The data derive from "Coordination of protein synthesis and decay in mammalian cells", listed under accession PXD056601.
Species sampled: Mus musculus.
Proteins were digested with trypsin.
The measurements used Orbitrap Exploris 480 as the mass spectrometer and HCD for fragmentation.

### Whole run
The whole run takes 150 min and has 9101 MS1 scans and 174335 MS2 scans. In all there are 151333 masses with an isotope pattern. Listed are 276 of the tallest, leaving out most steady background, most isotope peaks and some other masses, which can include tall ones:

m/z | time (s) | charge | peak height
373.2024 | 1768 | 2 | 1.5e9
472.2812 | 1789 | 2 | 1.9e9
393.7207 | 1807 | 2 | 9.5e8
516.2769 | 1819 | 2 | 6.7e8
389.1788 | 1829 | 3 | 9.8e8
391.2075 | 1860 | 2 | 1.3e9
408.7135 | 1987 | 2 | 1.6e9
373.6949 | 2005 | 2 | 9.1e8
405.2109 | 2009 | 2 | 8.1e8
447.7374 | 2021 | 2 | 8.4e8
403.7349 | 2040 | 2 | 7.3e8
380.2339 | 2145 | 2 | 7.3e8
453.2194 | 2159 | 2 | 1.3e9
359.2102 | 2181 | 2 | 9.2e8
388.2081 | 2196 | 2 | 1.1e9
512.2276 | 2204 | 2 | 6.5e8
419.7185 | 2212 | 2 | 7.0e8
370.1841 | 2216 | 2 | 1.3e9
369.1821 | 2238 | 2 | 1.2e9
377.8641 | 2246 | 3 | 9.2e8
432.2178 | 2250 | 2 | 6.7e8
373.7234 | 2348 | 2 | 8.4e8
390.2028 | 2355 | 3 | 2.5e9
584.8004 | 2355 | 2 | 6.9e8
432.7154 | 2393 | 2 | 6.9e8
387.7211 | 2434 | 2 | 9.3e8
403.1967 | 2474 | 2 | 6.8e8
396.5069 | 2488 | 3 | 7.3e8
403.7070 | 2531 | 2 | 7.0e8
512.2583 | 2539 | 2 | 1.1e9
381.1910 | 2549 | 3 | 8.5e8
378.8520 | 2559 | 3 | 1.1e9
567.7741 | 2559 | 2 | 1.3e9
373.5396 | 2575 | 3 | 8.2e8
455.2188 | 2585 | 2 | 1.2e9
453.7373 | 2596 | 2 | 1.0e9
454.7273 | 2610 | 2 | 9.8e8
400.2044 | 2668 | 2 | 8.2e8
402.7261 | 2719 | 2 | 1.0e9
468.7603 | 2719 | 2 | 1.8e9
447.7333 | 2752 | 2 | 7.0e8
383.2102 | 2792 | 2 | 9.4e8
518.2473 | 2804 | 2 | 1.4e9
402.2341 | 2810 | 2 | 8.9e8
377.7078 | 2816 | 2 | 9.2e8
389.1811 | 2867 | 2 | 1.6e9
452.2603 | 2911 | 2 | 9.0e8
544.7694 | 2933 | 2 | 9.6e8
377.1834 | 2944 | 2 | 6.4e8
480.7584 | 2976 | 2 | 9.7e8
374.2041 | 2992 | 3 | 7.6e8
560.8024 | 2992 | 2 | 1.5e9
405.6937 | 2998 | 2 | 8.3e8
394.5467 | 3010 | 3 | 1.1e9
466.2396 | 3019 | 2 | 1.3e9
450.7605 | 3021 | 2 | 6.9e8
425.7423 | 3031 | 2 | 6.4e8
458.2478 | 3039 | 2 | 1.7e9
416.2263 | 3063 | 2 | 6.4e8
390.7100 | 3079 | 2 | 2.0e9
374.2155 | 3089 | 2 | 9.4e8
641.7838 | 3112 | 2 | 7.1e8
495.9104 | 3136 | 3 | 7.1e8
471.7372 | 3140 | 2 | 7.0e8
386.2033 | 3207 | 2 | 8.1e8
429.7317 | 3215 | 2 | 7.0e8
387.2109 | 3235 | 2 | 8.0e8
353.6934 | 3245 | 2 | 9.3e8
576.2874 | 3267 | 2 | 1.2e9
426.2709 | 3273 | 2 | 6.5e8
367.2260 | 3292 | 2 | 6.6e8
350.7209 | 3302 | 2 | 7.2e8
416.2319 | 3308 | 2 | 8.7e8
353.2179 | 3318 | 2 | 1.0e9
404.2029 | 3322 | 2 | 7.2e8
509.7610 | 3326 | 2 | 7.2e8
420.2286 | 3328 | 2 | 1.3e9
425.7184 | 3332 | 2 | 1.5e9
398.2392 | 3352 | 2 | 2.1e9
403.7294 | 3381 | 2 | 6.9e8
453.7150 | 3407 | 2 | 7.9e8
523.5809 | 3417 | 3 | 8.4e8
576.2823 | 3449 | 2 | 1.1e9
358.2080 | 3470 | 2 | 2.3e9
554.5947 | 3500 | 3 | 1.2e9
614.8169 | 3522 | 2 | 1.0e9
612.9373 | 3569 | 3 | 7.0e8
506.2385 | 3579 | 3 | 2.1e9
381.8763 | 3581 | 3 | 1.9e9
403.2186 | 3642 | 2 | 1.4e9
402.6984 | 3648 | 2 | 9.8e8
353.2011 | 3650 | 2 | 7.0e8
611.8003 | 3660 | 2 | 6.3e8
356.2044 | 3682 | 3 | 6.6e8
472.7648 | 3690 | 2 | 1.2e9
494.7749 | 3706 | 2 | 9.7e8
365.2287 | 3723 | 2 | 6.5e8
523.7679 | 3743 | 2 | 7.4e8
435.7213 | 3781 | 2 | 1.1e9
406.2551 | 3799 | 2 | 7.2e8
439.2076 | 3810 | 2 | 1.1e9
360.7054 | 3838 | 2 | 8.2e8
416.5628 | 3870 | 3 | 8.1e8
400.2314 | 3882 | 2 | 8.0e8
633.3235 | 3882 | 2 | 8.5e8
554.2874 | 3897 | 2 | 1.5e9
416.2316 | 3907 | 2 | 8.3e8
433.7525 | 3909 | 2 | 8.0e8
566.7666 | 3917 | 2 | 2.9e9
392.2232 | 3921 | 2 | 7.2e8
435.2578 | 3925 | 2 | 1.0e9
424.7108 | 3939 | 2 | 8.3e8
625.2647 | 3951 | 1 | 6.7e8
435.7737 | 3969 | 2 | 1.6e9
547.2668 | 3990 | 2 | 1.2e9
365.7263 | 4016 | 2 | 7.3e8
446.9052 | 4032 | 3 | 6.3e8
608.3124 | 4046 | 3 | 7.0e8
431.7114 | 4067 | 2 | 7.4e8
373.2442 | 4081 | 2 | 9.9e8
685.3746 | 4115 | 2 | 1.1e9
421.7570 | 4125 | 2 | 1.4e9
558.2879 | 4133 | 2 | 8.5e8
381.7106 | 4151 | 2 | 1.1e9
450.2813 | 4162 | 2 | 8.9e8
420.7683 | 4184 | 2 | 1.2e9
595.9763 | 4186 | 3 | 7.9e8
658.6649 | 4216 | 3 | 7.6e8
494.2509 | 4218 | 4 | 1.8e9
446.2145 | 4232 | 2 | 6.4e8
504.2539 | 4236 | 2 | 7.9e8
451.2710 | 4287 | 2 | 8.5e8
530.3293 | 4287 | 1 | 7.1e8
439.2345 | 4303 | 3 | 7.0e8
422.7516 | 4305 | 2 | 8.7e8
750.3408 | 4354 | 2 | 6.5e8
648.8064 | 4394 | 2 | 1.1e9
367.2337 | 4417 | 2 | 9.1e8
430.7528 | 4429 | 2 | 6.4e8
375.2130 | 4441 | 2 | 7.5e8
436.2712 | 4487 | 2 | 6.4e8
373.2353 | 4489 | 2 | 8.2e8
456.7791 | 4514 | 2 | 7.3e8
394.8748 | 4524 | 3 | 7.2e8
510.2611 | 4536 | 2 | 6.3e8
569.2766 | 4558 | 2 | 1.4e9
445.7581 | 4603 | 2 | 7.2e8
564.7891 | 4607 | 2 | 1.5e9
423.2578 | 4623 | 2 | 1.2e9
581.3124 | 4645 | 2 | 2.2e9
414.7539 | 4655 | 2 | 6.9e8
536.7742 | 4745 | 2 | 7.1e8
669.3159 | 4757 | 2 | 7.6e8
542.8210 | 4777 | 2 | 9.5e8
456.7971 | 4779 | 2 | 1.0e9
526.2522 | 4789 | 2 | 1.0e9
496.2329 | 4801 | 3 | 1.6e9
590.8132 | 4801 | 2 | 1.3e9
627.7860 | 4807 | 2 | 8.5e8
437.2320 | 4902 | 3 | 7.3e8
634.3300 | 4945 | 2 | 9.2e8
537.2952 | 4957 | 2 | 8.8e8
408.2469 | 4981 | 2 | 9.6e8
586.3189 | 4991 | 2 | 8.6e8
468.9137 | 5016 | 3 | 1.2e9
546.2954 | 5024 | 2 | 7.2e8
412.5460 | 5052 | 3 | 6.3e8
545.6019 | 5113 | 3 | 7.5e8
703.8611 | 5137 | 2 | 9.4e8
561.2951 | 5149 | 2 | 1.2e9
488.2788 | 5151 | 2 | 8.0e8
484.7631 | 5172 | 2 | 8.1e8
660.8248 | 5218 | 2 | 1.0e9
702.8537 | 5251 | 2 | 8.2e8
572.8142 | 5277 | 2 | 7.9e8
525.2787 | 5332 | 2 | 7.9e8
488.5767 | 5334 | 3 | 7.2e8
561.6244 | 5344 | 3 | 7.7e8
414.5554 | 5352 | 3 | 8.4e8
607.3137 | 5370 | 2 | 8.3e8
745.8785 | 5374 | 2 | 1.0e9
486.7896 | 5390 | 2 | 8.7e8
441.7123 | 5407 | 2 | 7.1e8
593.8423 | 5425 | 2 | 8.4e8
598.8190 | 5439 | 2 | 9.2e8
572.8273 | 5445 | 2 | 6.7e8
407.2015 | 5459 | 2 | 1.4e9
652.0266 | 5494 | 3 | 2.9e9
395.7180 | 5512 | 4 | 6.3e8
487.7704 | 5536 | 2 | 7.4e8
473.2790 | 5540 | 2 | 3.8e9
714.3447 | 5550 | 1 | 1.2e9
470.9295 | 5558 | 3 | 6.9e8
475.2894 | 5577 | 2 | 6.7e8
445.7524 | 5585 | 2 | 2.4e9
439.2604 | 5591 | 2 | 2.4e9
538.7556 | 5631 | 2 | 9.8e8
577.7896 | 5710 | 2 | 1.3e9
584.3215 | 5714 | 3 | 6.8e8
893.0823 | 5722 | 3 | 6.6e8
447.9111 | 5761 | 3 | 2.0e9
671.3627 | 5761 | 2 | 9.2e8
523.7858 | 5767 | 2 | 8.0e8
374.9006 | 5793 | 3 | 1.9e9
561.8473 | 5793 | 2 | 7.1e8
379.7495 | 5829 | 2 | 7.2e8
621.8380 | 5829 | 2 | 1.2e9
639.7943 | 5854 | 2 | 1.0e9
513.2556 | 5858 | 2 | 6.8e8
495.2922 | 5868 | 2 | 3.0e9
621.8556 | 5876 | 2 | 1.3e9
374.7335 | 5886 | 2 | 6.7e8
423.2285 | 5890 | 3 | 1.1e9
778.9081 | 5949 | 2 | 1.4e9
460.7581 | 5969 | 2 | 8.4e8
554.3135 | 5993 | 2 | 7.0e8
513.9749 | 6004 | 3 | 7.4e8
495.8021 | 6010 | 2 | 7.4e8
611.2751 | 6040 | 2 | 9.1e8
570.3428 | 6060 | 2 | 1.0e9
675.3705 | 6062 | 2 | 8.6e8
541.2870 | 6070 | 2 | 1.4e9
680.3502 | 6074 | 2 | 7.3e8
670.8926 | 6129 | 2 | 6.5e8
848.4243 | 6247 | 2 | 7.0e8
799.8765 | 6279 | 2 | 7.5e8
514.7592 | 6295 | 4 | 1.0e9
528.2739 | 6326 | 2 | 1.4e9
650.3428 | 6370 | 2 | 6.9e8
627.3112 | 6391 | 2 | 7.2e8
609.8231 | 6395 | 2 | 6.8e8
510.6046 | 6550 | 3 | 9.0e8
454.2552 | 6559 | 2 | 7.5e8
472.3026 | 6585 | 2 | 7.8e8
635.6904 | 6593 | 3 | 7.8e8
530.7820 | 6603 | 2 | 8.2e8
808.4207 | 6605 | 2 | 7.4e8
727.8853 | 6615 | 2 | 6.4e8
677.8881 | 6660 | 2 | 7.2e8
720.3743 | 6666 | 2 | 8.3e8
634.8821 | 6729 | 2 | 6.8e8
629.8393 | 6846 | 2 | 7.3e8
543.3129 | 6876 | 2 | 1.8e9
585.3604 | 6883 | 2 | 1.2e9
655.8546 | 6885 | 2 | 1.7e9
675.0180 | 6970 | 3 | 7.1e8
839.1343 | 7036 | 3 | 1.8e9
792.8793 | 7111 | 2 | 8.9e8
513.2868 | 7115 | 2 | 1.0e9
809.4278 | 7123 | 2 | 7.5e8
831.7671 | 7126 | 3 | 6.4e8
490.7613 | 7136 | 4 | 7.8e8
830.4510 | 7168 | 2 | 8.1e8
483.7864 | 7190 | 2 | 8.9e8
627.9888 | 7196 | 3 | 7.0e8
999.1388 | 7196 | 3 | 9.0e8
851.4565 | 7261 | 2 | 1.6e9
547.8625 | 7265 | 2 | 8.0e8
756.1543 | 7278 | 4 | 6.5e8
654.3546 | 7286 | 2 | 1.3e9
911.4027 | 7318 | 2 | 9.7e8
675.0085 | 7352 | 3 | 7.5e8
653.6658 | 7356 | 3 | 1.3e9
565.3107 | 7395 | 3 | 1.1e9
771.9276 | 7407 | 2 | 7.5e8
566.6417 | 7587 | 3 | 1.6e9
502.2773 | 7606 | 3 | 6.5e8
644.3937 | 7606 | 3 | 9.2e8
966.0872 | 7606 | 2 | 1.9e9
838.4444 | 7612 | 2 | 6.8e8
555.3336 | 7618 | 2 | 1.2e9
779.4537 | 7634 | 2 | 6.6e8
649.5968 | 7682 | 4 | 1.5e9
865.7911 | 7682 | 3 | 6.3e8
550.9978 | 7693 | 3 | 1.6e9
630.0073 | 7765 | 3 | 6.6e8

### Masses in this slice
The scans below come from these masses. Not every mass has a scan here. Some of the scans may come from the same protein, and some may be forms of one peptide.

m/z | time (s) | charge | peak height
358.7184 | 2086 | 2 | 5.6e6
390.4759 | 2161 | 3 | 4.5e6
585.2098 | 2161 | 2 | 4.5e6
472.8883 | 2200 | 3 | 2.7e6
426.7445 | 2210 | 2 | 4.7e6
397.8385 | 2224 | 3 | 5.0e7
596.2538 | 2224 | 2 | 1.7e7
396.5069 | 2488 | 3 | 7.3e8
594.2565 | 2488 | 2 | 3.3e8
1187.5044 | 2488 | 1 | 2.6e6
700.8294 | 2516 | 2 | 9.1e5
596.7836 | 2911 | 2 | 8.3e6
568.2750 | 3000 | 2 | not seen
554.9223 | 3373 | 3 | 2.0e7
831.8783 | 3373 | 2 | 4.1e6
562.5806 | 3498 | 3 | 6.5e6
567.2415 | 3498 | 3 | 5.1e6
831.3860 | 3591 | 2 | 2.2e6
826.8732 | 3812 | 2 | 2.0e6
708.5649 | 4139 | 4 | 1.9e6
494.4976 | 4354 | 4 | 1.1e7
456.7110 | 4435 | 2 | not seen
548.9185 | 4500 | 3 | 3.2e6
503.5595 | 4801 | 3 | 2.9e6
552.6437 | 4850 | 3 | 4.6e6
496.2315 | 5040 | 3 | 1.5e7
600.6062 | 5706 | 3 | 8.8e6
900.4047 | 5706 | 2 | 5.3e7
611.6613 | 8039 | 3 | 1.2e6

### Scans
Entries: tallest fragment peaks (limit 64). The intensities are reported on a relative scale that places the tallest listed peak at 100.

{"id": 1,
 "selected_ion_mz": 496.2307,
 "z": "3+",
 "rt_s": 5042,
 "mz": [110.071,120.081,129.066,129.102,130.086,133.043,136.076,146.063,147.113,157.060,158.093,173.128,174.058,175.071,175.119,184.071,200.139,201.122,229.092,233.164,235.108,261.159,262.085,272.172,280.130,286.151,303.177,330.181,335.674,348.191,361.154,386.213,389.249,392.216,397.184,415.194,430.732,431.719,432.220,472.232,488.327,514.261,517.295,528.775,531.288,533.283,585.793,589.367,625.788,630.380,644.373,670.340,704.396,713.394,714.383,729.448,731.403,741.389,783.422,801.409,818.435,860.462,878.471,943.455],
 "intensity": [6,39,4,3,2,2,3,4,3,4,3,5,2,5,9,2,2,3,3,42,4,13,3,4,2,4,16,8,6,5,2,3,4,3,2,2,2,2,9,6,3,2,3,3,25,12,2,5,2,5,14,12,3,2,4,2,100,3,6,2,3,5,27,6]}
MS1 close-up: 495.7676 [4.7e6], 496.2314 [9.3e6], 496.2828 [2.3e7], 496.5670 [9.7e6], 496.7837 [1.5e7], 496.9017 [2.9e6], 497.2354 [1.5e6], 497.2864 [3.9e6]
Identified fragments: y1 175.12, y2 272.17, y3 386.21, y4 533.28, y5 670.34, y5++ 335.67, y6 783.42, y6++ 392.22, y7 943.46, y7++ 472.23, y8++ 528.78, y9++ 585.79, y1-NH3 158.09, a2 175.07, H immonium 110.07, F immonium 120.08, C(cam) immonium 133.04
Rank 1: DSNNLC[+57.0215]LHFNPR
Assignment confidence: very high, 99%
From: Galectin-1 (Lgals1, P16045)
Likely interfering peptide: M[+15.9949]NVLADALK (2+), giving y1 147.11, b2 262.09, b3 361.15, y5 517.30, y6 630.38, y7 729.45

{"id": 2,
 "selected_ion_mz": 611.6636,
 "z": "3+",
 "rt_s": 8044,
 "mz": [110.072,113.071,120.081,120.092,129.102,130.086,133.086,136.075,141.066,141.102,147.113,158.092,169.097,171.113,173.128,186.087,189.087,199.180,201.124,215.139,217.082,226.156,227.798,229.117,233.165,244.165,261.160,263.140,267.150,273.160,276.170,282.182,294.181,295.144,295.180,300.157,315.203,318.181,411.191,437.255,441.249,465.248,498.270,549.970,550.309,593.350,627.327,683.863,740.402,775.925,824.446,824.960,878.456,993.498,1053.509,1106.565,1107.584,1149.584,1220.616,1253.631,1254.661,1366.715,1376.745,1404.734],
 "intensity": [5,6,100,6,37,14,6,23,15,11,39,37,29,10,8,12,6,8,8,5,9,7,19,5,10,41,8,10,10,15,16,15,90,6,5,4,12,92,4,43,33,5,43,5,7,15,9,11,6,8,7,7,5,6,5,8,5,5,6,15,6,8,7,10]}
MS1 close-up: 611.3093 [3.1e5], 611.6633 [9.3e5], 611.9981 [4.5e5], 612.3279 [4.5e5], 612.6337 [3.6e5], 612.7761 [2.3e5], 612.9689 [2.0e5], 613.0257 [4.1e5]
Identified fragments: y1 147.11, y2 244.17, y3 315.20, y8 878.46, y9 993.50, y10 1106.57, y11 1253.63, y11++ 627.33, y12 1366.72, y12++ 683.86, y13++ 740.40, y14++ 775.93, y15++ 824.45, y15+++ 549.97, b2 186.09, y1-H2O 129.10, y1-NH3 130.09, y2-H2O 226.16, a2 158.09, PAI internal 282.18, F immonium 120.08, y15+++ isotope 550.31
Rank 1: NAPAIIFIDELDAIAPK with a sodium ion in place of a proton (+21.982 Da) (unlocalised)
Assignment confidence: high, 90%
From: Transitional endoplasmic reticulum ATPase (Vcp, Q01853)

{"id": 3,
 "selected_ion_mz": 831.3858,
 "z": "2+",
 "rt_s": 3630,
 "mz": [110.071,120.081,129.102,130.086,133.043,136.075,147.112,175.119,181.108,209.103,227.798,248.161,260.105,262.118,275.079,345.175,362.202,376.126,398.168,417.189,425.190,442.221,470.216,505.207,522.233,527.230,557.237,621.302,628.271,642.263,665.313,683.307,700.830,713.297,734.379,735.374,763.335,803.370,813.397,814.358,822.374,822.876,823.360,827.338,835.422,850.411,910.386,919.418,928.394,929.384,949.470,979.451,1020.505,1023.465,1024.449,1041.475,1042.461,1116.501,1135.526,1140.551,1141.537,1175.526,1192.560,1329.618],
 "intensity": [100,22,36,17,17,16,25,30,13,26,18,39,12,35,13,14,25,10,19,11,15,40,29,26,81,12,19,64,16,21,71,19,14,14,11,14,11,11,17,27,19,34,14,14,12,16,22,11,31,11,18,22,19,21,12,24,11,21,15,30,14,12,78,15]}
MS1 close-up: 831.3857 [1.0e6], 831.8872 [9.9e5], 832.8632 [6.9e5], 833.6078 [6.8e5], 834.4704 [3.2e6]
Identified fragments: y1 147.11, y2 248.16, y3 362.20, y4 522.23, y5 621.30, y6 734.38, y7 835.42, y8 949.47, y9 1020.51, y10 1135.53, y11 1192.56, y12 1329.62, y12++ 665.31, y13++ 700.83, b2 262.12, b4 470.22, b5 527.23, b6 642.26, b7 713.30, b8 827.34, b9 928.39, b10 1041.48, b11 1140.55, y1-H2O 129.10, y1-NH3 130.09, y3-NH3 345.18, y4-NH3 505.21, y11-NH3 1175.53, b9-H2O 910.39, b10-H2O 1023.47, b10-NH3 1024.45, a4 442.22, p-H2O++ 822.37, p-NH3++ 822.88, AH-CO internal 181.11, AH internal 209.10, VC[+57.0215] internal 260.11, C[+57.0215]N internal 275.08, C[+57.0215]NT internal 376.13, H immonium 110.07, F immonium 120.08, C(cam) immonium 133.04
Rank 1: FNAHGDANTIVC[+57.0215]NTK
Assignment confidence: very high, 99%
From: Galectin-1 (Lgals1, P16045)

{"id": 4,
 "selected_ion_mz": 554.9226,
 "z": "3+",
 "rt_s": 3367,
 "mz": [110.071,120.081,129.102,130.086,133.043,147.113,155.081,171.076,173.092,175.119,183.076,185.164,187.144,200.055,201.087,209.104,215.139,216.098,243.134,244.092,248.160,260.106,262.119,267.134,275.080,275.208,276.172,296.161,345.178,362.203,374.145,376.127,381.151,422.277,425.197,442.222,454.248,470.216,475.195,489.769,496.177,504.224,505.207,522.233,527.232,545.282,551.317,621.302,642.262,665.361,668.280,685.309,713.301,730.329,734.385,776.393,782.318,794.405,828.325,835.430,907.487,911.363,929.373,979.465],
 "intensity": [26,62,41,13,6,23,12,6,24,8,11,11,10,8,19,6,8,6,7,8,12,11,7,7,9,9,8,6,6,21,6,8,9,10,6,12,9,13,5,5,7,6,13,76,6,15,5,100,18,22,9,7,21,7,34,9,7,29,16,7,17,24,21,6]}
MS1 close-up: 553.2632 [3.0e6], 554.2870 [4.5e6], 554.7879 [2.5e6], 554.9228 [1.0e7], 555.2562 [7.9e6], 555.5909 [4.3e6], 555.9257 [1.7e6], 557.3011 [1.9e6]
Compared with scan 3, this peptide measures about 0.99 Da heavier. Shared peaks include scan 3's b7, y1, y2, y3, y4, y5, y6 and y7. Shifted by that mass: that scan's b8 to 828.33, b9 to 929.37.
Identified fragments: y1 147.11, y2 248.16, y3 362.20, y4 522.23, y5 621.30, y6 734.39, y7 835.43, b2 262.12, b4 470.22, b5 527.23, b6 642.26, b7 713.30, b8 828.33, b9 929.37, y1-H2O 129.10, y1-NH3 130.09, y3-NH3 345.18, y3-NH3++ 173.09, y4-H2O 504.22, y4-NH3 505.21, b9-H2O 911.36, a4 442.22, a7 685.31, TI-CO internal 187.14, AH internal 209.10, TI internal 215.14, NT internal 216.10, GDA internal 244.09, VC[+57.0215] internal 260.11, C[+57.0215]N internal 275.08, C[+57.0215]NT internal 376.13, AHGD internal 381.15, VC[+57.0215]NT internal 475.20, H immonium 110.07, F immonium 120.08, C(cam) immonium 133.04
Rank 1: FNAHGDAN[+0.9840]TIVC[+57.0215]NTK
Assignment confidence: very high, 99%
From: Galectin-1 (Lgals1, P16045)

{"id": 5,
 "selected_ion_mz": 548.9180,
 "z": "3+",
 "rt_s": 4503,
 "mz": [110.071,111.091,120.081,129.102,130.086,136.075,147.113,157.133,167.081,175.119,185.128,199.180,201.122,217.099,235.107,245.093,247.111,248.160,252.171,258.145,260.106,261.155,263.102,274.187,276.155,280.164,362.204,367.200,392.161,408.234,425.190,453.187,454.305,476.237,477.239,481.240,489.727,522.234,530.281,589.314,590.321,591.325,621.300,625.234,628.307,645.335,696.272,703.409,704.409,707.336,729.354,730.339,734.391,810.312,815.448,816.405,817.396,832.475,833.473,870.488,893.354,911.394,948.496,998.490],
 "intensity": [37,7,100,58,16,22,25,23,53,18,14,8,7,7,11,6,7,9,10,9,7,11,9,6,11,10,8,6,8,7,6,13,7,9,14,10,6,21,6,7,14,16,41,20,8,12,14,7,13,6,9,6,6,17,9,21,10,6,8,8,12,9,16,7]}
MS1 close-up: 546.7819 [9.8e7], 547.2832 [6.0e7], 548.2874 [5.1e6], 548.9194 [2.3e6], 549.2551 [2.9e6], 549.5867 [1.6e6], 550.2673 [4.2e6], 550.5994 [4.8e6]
Against scan 3, this peptide measures about 17.02 Da lighter. Shared peaks include scan 3's y1, y2, y3, y4, y5 and y6. Moved by the same mass: that scan's b2 to 245.09, b4 to 453.19, b6 to 625.23, b7 to 696.27, b8 to 810.31.
Identified fragments: y1 147.11, y2 248.16, y3 362.20, y4 522.23, y5 621.30, y6 734.39, b2 245.09, b4 453.19, b6 625.23, b7 696.27, b8 810.31, y1-H2O 129.10, y1-NH3 130.09, b9-H2O 893.35, a2 217.10, a4 425.19, H immonium 110.07, F immonium 120.08
Rank 1: FN[-17.0265]AHGDANTIVC[+57.0215]NTK
Assignment confidence: moderate, 70%
From: Galectin-1 (Lgals1, P16045), if the peptide is right

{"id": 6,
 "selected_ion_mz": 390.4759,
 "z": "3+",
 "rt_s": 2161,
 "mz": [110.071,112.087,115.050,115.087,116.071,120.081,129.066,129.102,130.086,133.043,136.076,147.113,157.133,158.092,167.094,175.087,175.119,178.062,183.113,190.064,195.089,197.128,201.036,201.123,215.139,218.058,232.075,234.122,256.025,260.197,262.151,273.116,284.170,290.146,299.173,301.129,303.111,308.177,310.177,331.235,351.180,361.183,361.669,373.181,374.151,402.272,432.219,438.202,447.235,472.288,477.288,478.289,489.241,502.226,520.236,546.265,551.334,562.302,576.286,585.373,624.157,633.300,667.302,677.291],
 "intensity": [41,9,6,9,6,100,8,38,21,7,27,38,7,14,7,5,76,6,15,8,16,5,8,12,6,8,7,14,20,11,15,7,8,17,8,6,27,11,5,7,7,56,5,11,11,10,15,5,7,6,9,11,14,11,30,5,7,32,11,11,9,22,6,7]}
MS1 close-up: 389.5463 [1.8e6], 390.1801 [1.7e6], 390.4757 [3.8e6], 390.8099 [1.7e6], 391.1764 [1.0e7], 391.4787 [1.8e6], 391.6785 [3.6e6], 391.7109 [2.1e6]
Identified fragments: y1 175.12, y2 290.15, y3 361.18, y4 432.22, y5 489.24, y6 546.27, b2 115.05, b7 624.16, y1-NH3 158.09, y2-NH3 273.12, R-NH3 immonium 112.09
Rank 1: GGNIGDGGGAADR with an iron(III) ion in place of three protons (+52.911 Da); the site is not settled
Assignment confidence: high, 90%
From: Transitional endoplasmic reticulum ATPase (Vcp, Q01853)

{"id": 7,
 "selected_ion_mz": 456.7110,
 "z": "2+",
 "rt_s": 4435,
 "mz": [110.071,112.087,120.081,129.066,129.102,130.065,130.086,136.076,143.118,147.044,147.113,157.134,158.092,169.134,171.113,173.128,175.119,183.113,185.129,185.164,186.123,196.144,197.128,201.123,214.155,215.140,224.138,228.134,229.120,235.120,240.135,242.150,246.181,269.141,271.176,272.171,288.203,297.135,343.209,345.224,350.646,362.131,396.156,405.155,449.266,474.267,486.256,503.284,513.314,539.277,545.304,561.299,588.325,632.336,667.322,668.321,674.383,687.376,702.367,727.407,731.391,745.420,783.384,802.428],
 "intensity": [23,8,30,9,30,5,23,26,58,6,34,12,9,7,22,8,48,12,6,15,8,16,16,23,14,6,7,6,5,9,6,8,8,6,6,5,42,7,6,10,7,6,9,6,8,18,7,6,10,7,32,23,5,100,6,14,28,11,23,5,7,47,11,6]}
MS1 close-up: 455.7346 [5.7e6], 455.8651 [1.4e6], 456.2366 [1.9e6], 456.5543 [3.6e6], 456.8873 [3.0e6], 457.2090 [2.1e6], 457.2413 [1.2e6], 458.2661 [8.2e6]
Identified fragments: y1 175.12, y2 288.20, y3 345.22, y1-NH3 158.09, y2-NH3 271.18, H immonium 110.07, R-NH3 immonium 112.09
Rank 1: EHEDGGLR
Assignment confidence: very high, 99%
From: RNA exonuclease 1 homolog (Rexo1, Q7TT28)

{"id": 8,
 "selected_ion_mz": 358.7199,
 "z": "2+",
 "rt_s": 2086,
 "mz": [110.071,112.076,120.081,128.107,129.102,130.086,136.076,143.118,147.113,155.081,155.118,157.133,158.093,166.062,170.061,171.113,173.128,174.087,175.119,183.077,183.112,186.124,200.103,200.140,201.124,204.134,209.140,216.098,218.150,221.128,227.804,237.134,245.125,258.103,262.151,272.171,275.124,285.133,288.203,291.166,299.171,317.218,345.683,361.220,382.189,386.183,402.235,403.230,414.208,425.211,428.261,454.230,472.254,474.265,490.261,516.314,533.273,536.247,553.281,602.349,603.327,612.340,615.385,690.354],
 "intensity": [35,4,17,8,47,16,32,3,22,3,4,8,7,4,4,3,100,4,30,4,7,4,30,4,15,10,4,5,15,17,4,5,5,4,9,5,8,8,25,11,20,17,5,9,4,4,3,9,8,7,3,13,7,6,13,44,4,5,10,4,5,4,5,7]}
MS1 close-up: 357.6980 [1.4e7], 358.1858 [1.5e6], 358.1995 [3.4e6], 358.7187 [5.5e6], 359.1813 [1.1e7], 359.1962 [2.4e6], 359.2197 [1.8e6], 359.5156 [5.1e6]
Identified fragments: y1 147.11, y2 218.15, y3 317.22, y5 516.31, y6 615.39, b2 201.12, y1-H2O 129.10, y1-NH3 130.09, y2-H2O 200.14, b2-H2O 183.11, a2 173.13, VAQ internal 299.17
Rank 1: TVAQVAK
Assignment confidence: high, 95%
From: Chitinase domain-containing protein 1 (Chid1, Q922Q9)
Likely interfering peptide: TFHHVYSGK (3+), giving y2 204.13, y3 291.17, b3 386.18, y4 454.23, y6 690.35

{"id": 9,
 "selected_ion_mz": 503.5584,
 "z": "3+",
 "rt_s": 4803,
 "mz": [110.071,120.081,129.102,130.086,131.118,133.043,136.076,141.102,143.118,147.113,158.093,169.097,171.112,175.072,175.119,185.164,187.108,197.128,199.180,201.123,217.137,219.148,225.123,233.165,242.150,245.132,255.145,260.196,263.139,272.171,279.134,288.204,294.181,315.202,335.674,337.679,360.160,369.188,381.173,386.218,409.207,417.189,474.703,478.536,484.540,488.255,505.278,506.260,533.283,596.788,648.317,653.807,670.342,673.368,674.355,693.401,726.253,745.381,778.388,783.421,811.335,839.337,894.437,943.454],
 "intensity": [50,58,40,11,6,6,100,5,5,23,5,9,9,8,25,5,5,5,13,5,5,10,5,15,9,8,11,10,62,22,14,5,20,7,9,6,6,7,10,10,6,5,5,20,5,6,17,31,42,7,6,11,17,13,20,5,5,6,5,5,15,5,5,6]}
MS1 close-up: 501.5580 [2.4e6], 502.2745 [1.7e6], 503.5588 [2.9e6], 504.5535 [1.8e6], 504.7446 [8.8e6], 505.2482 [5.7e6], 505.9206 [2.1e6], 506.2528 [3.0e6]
Identified fragments: nothing assigned
Rank 1: unknown

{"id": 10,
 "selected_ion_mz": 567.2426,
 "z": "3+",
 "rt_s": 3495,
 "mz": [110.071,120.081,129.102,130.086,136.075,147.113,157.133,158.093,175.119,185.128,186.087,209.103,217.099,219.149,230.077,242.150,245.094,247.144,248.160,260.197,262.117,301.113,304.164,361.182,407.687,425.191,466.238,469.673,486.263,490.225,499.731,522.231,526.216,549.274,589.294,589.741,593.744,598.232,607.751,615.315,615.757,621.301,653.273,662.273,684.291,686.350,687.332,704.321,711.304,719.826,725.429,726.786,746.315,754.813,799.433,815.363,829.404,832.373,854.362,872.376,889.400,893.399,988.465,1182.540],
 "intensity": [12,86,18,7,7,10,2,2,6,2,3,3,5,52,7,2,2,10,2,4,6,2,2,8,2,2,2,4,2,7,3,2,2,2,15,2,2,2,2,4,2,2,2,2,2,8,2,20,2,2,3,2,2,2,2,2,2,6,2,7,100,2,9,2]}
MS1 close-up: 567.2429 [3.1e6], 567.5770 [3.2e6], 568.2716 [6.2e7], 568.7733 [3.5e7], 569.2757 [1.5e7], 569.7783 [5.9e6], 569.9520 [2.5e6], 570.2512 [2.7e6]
Compared with scan 3, this peptide measures about 37.95 Da heavier. Shared peaks include that scan's b2, y1, y2, y4 and y5. Shifted by that mass, divided by the ion's charge: that scan's y12++ to 684.29.
Identified fragments: y1 147.11, y2 248.16, y4 522.23, y5 621.30, y11++ 615.76, y12++ 684.29, b2 262.12, b11++ 589.74, b13++ 726.79, y1-H2O 129.10, y1-NH3 130.09, y8-H2O++ 466.24, b2-NH3 245.09, H immonium 110.07, F immonium 120.08
Rank 1: FNAHGDANTIVC[+57.0215]NTK with a calcium ion in place of two protons (+37.947 Da); the site is not settled
Assignment confidence: moderate, 75%
From: Galectin-1 (Lgals1, P16045), if the peptide is right

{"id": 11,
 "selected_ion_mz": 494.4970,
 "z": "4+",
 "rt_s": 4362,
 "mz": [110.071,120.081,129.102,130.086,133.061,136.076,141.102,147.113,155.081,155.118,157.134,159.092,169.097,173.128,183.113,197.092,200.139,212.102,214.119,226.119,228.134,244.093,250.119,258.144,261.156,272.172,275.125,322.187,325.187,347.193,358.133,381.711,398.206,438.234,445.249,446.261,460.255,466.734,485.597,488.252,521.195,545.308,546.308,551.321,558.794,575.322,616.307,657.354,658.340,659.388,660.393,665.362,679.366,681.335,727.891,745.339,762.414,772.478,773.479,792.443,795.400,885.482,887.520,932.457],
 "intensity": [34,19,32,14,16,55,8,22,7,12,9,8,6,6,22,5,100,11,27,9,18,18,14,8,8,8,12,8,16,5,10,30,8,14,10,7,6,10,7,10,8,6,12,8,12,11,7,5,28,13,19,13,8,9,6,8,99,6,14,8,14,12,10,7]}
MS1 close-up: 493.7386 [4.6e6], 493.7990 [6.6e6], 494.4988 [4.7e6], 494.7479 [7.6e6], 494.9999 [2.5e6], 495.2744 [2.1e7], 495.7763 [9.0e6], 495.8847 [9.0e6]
Identified fragments: nothing assigned
Rank 1: none found

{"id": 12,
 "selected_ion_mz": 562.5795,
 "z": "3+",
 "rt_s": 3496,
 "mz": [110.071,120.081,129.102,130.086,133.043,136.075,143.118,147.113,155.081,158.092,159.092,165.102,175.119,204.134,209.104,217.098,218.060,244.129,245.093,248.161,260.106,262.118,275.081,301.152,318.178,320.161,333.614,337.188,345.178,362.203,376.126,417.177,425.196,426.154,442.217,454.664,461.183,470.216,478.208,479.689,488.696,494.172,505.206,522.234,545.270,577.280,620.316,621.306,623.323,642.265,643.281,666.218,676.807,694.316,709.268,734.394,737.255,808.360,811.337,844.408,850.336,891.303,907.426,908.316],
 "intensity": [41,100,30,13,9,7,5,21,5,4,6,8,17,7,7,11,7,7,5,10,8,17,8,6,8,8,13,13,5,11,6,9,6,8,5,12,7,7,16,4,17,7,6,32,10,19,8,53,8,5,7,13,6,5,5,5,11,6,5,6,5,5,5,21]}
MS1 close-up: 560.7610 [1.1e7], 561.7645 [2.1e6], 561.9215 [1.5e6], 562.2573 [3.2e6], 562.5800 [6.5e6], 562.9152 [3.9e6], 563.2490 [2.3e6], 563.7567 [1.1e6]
Compared with scan 3, this peptide measures about 23.96 Da heavier. Recurring here: that scan's b2, b4, y1, y2, y3, y4, y5 and y6. Moved by the same mass: that scan's b6 to 666.22, b7 to 737.26.
Identified fragments: y1 147.11, y2 248.16, y3 362.20, y4 522.23, y5 621.31, y6 734.39, b2 262.12, b4 470.22, b6 666.22, b6++ 333.61, b7 737.26, b8++ 426.15, y1-H2O 129.10, y1-NH3 130.09, y3-NH3 345.18, y4-NH3 505.21, b2-NH3 245.09, a4 442.22, a7 709.27, AH internal 209.10, VC[+57.0215] internal 260.11, C[+57.0215]N internal 275.08, C[+57.0215]NT internal 376.13, H immonium 110.07, F immonium 120.08, C(cam) immonium 133.04
Rank 1: FNAHGDANTIVC[+57.0215]NTK plus an aluminium ion in place of three protons (+23.958 Da), site not determined
Assignment confidence: high, 90%
From: Galectin-1 (Lgals1, P16045)

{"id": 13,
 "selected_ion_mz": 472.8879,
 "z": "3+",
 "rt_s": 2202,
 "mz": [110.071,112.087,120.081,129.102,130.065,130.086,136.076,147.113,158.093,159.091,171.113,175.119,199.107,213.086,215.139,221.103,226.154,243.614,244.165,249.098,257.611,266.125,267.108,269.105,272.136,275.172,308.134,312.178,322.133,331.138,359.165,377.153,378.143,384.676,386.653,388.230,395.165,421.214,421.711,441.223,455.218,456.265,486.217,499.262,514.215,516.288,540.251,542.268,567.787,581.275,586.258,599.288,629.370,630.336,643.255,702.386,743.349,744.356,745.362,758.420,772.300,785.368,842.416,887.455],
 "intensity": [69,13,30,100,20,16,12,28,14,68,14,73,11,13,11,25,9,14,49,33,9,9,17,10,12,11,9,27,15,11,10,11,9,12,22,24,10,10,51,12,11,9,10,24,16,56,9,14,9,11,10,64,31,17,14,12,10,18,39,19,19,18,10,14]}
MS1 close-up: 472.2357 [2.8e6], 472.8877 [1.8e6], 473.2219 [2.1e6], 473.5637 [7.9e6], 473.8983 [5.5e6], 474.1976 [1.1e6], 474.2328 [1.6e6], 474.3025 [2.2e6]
Identified fragments: y1 175.12, y2 312.18, y3 441.22, y4 542.27, y5 599.29, y6 785.37, b5++ 266.13, y1-NH3 158.09, y5-H2O 581.28, y6-NH3++ 384.68, b5-NH3 514.22, b5-NH3++ 257.61, b6-NH3++ 308.13, H immonium 110.07, R-NH3 immonium 112.09, W immonium 159.09
Rank 1: TKEDGTWGTEHR
Assignment confidence: very high, 98%
From: Galectin-1 (Lgals1, P16045)

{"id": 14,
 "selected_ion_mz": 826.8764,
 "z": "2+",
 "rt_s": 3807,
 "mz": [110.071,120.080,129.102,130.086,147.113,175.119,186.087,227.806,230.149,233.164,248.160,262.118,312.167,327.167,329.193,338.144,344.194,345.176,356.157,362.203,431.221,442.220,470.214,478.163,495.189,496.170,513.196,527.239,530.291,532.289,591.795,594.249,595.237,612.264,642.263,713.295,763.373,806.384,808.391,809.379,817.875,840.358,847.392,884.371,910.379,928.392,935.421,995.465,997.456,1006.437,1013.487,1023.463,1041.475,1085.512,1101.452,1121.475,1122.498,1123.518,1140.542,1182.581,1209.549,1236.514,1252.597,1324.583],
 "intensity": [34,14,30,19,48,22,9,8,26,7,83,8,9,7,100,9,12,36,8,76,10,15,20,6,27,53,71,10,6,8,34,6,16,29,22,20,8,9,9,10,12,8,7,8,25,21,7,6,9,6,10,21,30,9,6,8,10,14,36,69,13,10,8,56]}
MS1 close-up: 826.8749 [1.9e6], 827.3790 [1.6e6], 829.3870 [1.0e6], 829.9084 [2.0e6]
Compared with scan 3, this peptide measures about 9.02 Da lighter. The peaks in common include scan 3's b6, b7, b9, b10, b11, y1, y2 and y3.
Identified fragments: y1 147.11, y2 248.16, y3 362.20, y4 513.20, y5 612.26, b2 262.12, b4 470.21, b5 527.24, b6 642.26, b7 713.30, b9 928.39, b10 1041.48, b11 1140.54, y1-H2O 129.10, y1-NH3 130.09, y2-H2O 230.15, y3-H2O 344.19, y3-NH3 345.18, y4-H2O 495.19, y4-NH3 496.17, y5-H2O 594.25, y5-NH3 595.24, y7-H2O 808.39, b9-H2O 910.38, b10-H2O 1023.46, b11-NH3 1123.52, a4 442.22, NA internal 186.09, H immonium 110.07, F immonium 120.08
Rank 1: FNAHGDANTIVC[+47.9847]NTK
Assignment confidence: high, 90%
From: Galectin-1 (Lgals1, P16045)

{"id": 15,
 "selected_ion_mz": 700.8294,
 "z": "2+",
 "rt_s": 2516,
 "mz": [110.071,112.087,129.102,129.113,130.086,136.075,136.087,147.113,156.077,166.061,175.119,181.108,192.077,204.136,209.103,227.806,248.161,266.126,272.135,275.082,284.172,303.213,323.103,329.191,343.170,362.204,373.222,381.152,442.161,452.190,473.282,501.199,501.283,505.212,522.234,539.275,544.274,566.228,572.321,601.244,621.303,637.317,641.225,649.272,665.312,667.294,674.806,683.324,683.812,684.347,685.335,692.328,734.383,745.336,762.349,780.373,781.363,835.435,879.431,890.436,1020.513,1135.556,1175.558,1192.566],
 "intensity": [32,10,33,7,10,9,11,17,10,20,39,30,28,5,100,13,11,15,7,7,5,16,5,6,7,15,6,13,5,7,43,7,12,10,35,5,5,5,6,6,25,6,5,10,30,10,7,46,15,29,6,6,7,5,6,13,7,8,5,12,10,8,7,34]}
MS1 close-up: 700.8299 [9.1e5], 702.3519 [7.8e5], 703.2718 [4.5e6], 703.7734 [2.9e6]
Relative to scan 3, this peptide measures about 261.11 Da lighter. Recurring here: scan 3's y3, y4, y5, y6, y7, y9, y11 and y12++. Shifted by that mass: that scan's b4 to 209.10 (b2 here), b6 to 381.15 (b4 here), b7 to 452.19 (b5 here), b8 to 566.23 (b6 here), b10 to 780.37 (b8 here).
Identified fragments: y1 147.11, y2 248.16, y3 362.20, y4 522.23, y5 621.30, y6 734.38, y7 835.44, y9 1020.51, y10 1135.56, y11 1192.57, y12++ 665.31, b2 209.10, b3 266.13, b4 381.15, b5 452.19, b6 566.23, b8 780.37, b9 879.43, y1-H2O 129.10, y1-NH3 130.09, y4-NH3 505.21, b7-H2O 649.27, b8-H2O 762.35, a2 181.11, p-NH3++ 692.33, C[+57.0215]N internal 275.08, H immonium 110.07
Rank 1: AHGDANTIVC[+57.0215]NTK
Assignment confidence: very high, 99%
From: Galectin-1 (Lgals1, P16045)

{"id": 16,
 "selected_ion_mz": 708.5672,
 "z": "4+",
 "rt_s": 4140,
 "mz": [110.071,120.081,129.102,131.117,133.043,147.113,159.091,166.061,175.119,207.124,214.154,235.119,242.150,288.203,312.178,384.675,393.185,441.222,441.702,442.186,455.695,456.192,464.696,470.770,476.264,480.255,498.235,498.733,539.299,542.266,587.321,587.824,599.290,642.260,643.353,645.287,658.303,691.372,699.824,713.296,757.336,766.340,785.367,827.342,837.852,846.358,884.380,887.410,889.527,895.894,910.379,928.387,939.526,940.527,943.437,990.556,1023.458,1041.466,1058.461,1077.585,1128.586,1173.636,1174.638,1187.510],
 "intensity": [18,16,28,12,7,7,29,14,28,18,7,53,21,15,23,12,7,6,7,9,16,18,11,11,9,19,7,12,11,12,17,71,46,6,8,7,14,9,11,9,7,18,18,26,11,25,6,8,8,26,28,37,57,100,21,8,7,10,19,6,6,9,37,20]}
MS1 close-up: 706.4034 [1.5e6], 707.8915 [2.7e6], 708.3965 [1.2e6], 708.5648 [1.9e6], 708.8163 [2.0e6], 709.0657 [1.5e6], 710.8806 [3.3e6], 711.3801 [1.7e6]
Compared with scan 3, the neutral mass is about 1169.48 Da heavier. The peaks in common include scan 3's b6, b7, b8, b9 and b10.
Identified fragments: y1 175.12, y2 312.18, y3 441.22, y4 542.27, y5 599.29, y6 785.37, y6++ 393.19, y8 943.44, y9 1058.46, y10 1187.51, y11++ 658.30, y13++ 766.34, y14++ 846.36, y15++ 895.89, b6 642.26, b7 713.30, b8 827.34, b9 928.39, b9++ 464.70, b10 1041.47, y6-NH3++ 384.68, y12-H2O++ 699.82, y13-H2O++ 757.34, y14-NH3++ 837.85, b9-H2O 910.38, b9-H2O++ 455.70, b9-NH3++ 456.19, b10-H2O 1023.46, H immonium 110.07, F immonium 120.08, C(cam) immonium 133.04, W immonium 159.09
Rank 1: FNAHGDANTIVC[+57.0215]N[+0.9840]TKEDGTWGTEHR
Assignment confidence: high, 95%
From: Galectin-1 (Lgals1, P16045)

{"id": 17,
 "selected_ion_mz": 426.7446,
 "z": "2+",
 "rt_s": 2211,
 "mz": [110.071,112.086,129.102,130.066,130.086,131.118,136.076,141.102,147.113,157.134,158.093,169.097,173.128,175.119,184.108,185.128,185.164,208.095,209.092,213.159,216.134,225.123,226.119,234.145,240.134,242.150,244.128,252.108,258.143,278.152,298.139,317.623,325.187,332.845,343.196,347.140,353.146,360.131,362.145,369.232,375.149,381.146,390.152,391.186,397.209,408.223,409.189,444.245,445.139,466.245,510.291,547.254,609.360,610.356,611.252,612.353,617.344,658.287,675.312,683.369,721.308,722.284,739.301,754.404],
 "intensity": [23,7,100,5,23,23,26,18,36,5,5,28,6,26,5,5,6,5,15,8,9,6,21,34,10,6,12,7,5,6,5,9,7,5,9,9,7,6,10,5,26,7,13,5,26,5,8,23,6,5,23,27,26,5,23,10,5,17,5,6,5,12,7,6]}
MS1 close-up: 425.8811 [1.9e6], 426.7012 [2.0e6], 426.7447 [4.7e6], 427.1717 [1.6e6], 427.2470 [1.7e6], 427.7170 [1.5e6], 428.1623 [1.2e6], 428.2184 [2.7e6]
Identified fragments: y1 147.11, y2 234.15, y3 397.21, y4 510.29, y5 609.36, y6++ 369.23, b2 244.13, b3 343.20, y1-H2O 129.10, y1-NH3 130.09, b2-H2O 226.12, b3-H2O 325.19, a2 216.13, Y immonium 136.08
Rank 1: DKVIYSK
Assignment confidence: high, 90%

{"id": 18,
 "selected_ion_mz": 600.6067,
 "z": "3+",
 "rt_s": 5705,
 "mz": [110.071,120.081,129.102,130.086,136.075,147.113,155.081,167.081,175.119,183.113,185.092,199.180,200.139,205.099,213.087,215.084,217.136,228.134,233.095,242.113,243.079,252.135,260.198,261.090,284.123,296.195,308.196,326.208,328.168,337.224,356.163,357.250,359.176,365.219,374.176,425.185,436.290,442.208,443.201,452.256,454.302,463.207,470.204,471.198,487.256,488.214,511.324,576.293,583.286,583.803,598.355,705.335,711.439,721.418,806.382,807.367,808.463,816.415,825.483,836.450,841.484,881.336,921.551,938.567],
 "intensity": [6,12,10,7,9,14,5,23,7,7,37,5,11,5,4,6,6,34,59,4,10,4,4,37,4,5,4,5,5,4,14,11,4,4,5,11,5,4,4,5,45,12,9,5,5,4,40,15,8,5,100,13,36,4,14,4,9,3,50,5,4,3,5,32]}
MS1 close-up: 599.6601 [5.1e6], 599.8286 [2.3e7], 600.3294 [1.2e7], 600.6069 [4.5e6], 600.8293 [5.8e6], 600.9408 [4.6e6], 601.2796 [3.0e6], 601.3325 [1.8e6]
Identified fragments: y1 175.12, y3 463.21, y4 576.29, y5 705.34, y6 806.38, b2 233.10, b2-H2O 215.08, a2 205.10, F immonium 120.08
Rank 1: MTNGFSGADLTEIC[+57.0215]QR
Assignment confidence: high, 90%
From: Transitional endoplasmic reticulum ATPase (Vcp, Q01853)
Likely interfering peptide: EMLNISGPPLK (2+), giving y1 147.11, y2 260.20, b2 261.09, y3 357.25, b3 374.18, y4 454.30, b4 488.21, y5 511.32, y6 598.36, y7 711.44, y8 825.48, y9 938.57

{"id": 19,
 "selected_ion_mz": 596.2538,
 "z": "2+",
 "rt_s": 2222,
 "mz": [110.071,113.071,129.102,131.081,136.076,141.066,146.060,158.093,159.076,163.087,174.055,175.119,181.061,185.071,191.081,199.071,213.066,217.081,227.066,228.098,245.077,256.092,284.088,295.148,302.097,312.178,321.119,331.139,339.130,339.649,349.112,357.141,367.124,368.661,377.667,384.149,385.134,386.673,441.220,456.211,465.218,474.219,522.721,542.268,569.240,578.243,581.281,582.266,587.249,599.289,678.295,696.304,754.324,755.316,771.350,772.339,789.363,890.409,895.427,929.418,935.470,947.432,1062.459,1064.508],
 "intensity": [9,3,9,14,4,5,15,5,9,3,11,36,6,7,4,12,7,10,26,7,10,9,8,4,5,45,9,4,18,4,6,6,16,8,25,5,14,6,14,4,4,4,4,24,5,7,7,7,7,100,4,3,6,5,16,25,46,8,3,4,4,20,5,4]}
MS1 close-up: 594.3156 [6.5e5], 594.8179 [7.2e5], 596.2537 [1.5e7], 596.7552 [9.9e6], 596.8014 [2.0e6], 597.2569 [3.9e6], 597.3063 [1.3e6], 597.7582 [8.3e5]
Against scan 13, the neutral mass is about 225.15 Da lighter. Shared peaks include scan 13's y1, y2, y3, y4 and y5.
Identified fragments: y1 175.12, y2 312.18, y3 441.22, y4 542.27, y5 599.29, y6 789.36, y7 890.41, y8 947.43, y8++ 474.22, y9 1062.46, b2 245.08, b3 302.10, y1-NH3 158.09, y2-NH3 295.15, y5-H2O 581.28, y5-NH3 582.27, y6-H2O 771.35, y6-NH3 772.34, y6-NH3++ 386.67, y8-H2O 929.42, y8-H2O++ 465.22, b2-H2O 227.07, b3-H2O 284.09, b4-H2O 385.13, a2 217.08, p-H2O++ 587.25, GT-CO internal 131.08, GT-H2O internal 141.07, GT internal 159.08, H immonium 110.07
Rank 1: EDGTW[+3.9949]GTEHR
Assignment confidence: high, 90%
From: Galectin-1 (Lgals1, P16045)

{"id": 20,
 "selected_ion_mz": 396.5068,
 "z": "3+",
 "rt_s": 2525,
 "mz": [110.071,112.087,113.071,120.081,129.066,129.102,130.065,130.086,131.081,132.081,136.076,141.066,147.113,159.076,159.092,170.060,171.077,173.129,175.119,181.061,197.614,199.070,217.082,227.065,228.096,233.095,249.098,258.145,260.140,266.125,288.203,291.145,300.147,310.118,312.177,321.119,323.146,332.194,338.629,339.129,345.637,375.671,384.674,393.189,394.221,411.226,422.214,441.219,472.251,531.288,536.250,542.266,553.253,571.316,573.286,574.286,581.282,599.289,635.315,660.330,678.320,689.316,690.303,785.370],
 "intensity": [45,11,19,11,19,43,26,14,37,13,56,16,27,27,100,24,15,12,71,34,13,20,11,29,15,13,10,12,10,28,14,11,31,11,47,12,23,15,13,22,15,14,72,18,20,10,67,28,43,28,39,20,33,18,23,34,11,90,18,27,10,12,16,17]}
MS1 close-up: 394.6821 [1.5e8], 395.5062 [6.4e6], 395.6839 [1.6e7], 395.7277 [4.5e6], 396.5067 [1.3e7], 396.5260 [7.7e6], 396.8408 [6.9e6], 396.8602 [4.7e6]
Relative to scan 19, this peptide measures about 3.99 Da lighter. Recurring here: scan 19's y1, y2, y3, y4 and y5. Moved by the same mass: scan 19's y6 to 785.37.
Identified fragments: y1 175.12, y2 312.18, y3 441.22, y4 542.27, y5 599.29, y5++ 300.15, y6 785.37, y6++ 393.19, y5-H2O 581.28, y5-H2O++ 291.15, y6-NH3++ 384.67, b2-H2O 227.07, a2 217.08, H immonium 110.07, R-NH3 immonium 112.09, W immonium 159.09
Rank 1: EDGTWGTEHR
Assignment confidence: very high, 99%
From: Galectin-1 (Lgals1, P16045)

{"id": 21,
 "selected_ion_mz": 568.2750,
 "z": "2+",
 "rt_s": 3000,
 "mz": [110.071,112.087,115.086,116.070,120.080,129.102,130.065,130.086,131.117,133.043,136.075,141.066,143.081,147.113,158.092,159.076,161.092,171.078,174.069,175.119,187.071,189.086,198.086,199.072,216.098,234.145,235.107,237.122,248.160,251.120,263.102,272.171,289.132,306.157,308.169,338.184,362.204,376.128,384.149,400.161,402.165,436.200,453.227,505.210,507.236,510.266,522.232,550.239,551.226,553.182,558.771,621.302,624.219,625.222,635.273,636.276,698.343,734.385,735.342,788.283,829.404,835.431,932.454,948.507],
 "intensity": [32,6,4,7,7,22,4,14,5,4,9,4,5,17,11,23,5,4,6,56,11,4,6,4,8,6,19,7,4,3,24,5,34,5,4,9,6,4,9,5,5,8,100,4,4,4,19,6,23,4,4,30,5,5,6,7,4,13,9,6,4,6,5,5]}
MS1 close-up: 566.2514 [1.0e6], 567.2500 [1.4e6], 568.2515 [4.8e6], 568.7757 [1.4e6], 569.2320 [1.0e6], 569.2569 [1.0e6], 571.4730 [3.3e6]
Compared with scan 15, the neutral mass is about 265.11 Da lighter. The peaks in common include scan 15's y1, y2, y3, y4, y5, y6 and y7.
Identified fragments: y1 147.11, y2 248.16, y3 362.20, y4 522.23, y5 621.30, y6 734.39, y7 835.43, b2 187.07, b4 402.17, y1-H2O 129.10, y1-NH3 130.09, y4-NH3 505.21, y8-NH3 932.45, b4-H2O 384.15, a2 159.08, C[+57.0215]NT internal 376.13, C(cam) immonium 133.04
Rank 1: DANTIVC[+57.0215]NTK
Assignment confidence: very high, 99%
From: Galectin-1 (Lgals1, P16045)

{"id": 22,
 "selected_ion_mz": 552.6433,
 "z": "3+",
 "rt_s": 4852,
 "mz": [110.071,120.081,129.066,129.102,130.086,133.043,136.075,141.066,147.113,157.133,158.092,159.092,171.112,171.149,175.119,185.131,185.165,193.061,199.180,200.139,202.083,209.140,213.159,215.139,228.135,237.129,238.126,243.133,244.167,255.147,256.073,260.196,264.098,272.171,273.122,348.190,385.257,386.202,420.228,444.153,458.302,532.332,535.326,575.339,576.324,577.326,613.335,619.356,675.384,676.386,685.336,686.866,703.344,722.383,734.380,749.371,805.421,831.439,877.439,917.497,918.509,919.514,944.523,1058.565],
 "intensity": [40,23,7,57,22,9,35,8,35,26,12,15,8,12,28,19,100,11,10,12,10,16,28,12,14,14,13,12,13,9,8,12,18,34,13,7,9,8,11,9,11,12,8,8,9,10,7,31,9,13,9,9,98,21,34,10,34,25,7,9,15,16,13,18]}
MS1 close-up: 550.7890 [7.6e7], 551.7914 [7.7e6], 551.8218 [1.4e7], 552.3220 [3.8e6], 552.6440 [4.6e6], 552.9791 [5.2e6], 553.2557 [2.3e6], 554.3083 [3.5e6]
Identified fragments: y1 147.11, y2 260.20, y3 420.23, y6 703.34, y7 831.44, y8 944.52, y9 1058.57, y12++ 686.87, y13++ 722.38, b2 213.16, y1-H2O 129.10, y1-NH3 130.09, y6-H2O 685.34, y10-H2O++ 577.33, a2 185.17, ASNL internal 386.20, PGEC[+57.0215] internal 444.15, C(cam) immonium 133.04
Rank 1: LVASNLNLKPGEC[+57.0215]LK
Assignment confidence: very high, 99%
From: Galectin-1 (Lgals1, P16045)

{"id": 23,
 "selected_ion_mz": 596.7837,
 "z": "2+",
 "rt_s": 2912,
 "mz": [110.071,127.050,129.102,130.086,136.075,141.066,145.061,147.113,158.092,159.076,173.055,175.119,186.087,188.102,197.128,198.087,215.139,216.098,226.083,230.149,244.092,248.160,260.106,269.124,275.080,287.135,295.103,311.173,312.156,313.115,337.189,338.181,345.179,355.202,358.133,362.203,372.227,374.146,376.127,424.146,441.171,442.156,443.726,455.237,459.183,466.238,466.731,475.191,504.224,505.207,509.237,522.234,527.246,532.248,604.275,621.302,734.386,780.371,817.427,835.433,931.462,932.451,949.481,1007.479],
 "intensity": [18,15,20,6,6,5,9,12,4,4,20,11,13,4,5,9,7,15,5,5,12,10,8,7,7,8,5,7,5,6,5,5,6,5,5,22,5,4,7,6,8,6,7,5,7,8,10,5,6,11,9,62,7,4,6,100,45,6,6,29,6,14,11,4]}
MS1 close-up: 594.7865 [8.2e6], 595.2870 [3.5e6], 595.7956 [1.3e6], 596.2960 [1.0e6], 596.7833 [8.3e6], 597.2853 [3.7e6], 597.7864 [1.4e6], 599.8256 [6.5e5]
Relative to scan 21, this peptide measures about 57.02 Da heavier. The peaks in common include that scan's y1, y2, y3, y4, y5, y6 and y7. Moved by the same mass: that scan's b2 to 244.09 (b3 here), b4 to 459.18 (b5 here).
Identified fragments: y1 147.11, y2 248.16, y3 362.20, y4 522.23, y5 621.30, y6 734.39, y7 835.43, y8 949.48, b2 173.06, b3 244.09, b4 358.13, b5 459.18, y1-H2O 129.10, y1-NH3 130.09, y2-H2O 230.15, y3-NH3 345.18, y4-H2O 504.22, y4-NH3 505.21, y5-NH3 604.28, y7-H2O 817.43, y8-H2O 931.46, y8-NH3 932.45, y8-H2O++ 466.24, y8-NH3++ 466.73, b3-H2O 226.08, b5-H2O 441.17, b5-NH3 442.16, a2 145.06, a3 216.10, AN-CO internal 158.09, AN internal 186.09, TI-H2O internal 197.13, TI internal 215.14, VC[+57.0215] internal 260.11, ANT-H2O internal 269.12, C[+57.0215]N internal 275.08, ANT internal 287.14, C[+57.0215]NT internal 376.13
Rank 1: GDANTIVC[+57.0215]NTK
Assignment confidence: very high, 99%
From: Galectin-1 (Lgals1, P16045)

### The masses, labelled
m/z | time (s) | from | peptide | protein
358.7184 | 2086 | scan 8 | TVAQVAK | Chid1
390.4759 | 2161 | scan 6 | GGNIGDGGGAADR with an iron(III) ion in place of three protons (+52.911 Da) (unlocalised) | Vcp
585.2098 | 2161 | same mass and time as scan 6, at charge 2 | GGNIGDGGGAADR + an iron(III) ion in place of three protons (+52.911 Da) (site open) | Vcp
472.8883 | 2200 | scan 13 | TKEDGTWGTEHR | Lgals1
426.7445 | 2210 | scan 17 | DKVIYSK | -
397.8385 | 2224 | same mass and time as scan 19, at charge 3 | EDGTW[+3.9949]GTEHR | Lgals1
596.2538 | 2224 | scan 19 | EDGTW[+3.9949]GTEHR | Lgals1
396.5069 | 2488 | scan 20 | EDGTWGTEHR | Lgals1
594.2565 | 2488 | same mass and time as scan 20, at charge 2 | EDGTWGTEHR | Lgals1
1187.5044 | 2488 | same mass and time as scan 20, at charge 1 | EDGTWGTEHR | Lgals1
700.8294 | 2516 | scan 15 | AHGDANTIVC[+57.0215]NTK | Lgals1
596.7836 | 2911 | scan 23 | GDANTIVC[+57.0215]NTK | Lgals1
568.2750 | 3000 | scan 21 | DANTIVC[+57.0215]NTK | Lgals1
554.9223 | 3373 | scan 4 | FNAHGDAN[+0.9840]TIVC[+57.0215]NTK | Lgals1
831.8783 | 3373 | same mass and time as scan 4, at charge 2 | FNAHGDAN[+0.9840]TIVC[+57.0215]NTK | Lgals1
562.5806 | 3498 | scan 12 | FNAHGDANTIVC[+57.0215]NTK plus an aluminium ion in place of three protons (+23.958 Da), site not determined | Lgals1
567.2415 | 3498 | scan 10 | FNAHGDANTIVC[+57.0215]NTK + a calcium ion in place of two protons (+37.947 Da) (site open) (uncertain) | Lgals1, if the peptide is right
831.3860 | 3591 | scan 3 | FNAHGDANTIVC[+57.0215]NTK | Lgals1
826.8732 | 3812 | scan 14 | FNAHGDANTIVC[+47.9847]NTK | Lgals1
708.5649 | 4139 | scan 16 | FNAHGDANTIVC[+57.0215]N[+0.9840]TKEDGTWGTEHR | Lgals1
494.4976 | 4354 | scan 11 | unlabelled | -
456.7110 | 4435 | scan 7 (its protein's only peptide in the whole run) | EHEDGGLR | Rexo1 (rests on one peptide)
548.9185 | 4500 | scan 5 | FN[-17.0265]AHGDANTIVC[+57.0215]NTK (uncertain) | Lgals1, if the peptide is right
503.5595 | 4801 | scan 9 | unlabelled | -
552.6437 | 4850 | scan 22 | LVASNLNLKPGEC[+57.0215]LK | Lgals1
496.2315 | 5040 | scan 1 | DSNNLC[+57.0215]LHFNPR | Lgals1
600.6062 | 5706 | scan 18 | MTNGFSGADLTEIC[+57.0215]QR | Vcp
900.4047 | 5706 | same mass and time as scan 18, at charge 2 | MTNGFSGADLTEIC[+57.0215]QR | Vcp
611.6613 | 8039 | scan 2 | NAPAIIFIDELDAIAPK and a sodium ion in place of a proton (+21.982 Da), position not fixed by the fragments | Vcp

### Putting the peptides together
- Scans 1, 3, 4, 12, 13, 14, 15, 16, 19, 20, 21, 22 and 23: 9 peptides of Galectin-1 (Lgals1, P16045). These scans cover residues 5-19 and 38-74 of its 135 residues. Scans 5 and 10 may belong here too.
- Scans 2, 6 and 18: 3 peptides of Transitional endoplasmic reticulum ATPase (Vcp, Q01853). These scans cover residues 296-312, 587-599 and 678-693 of its 806 residues.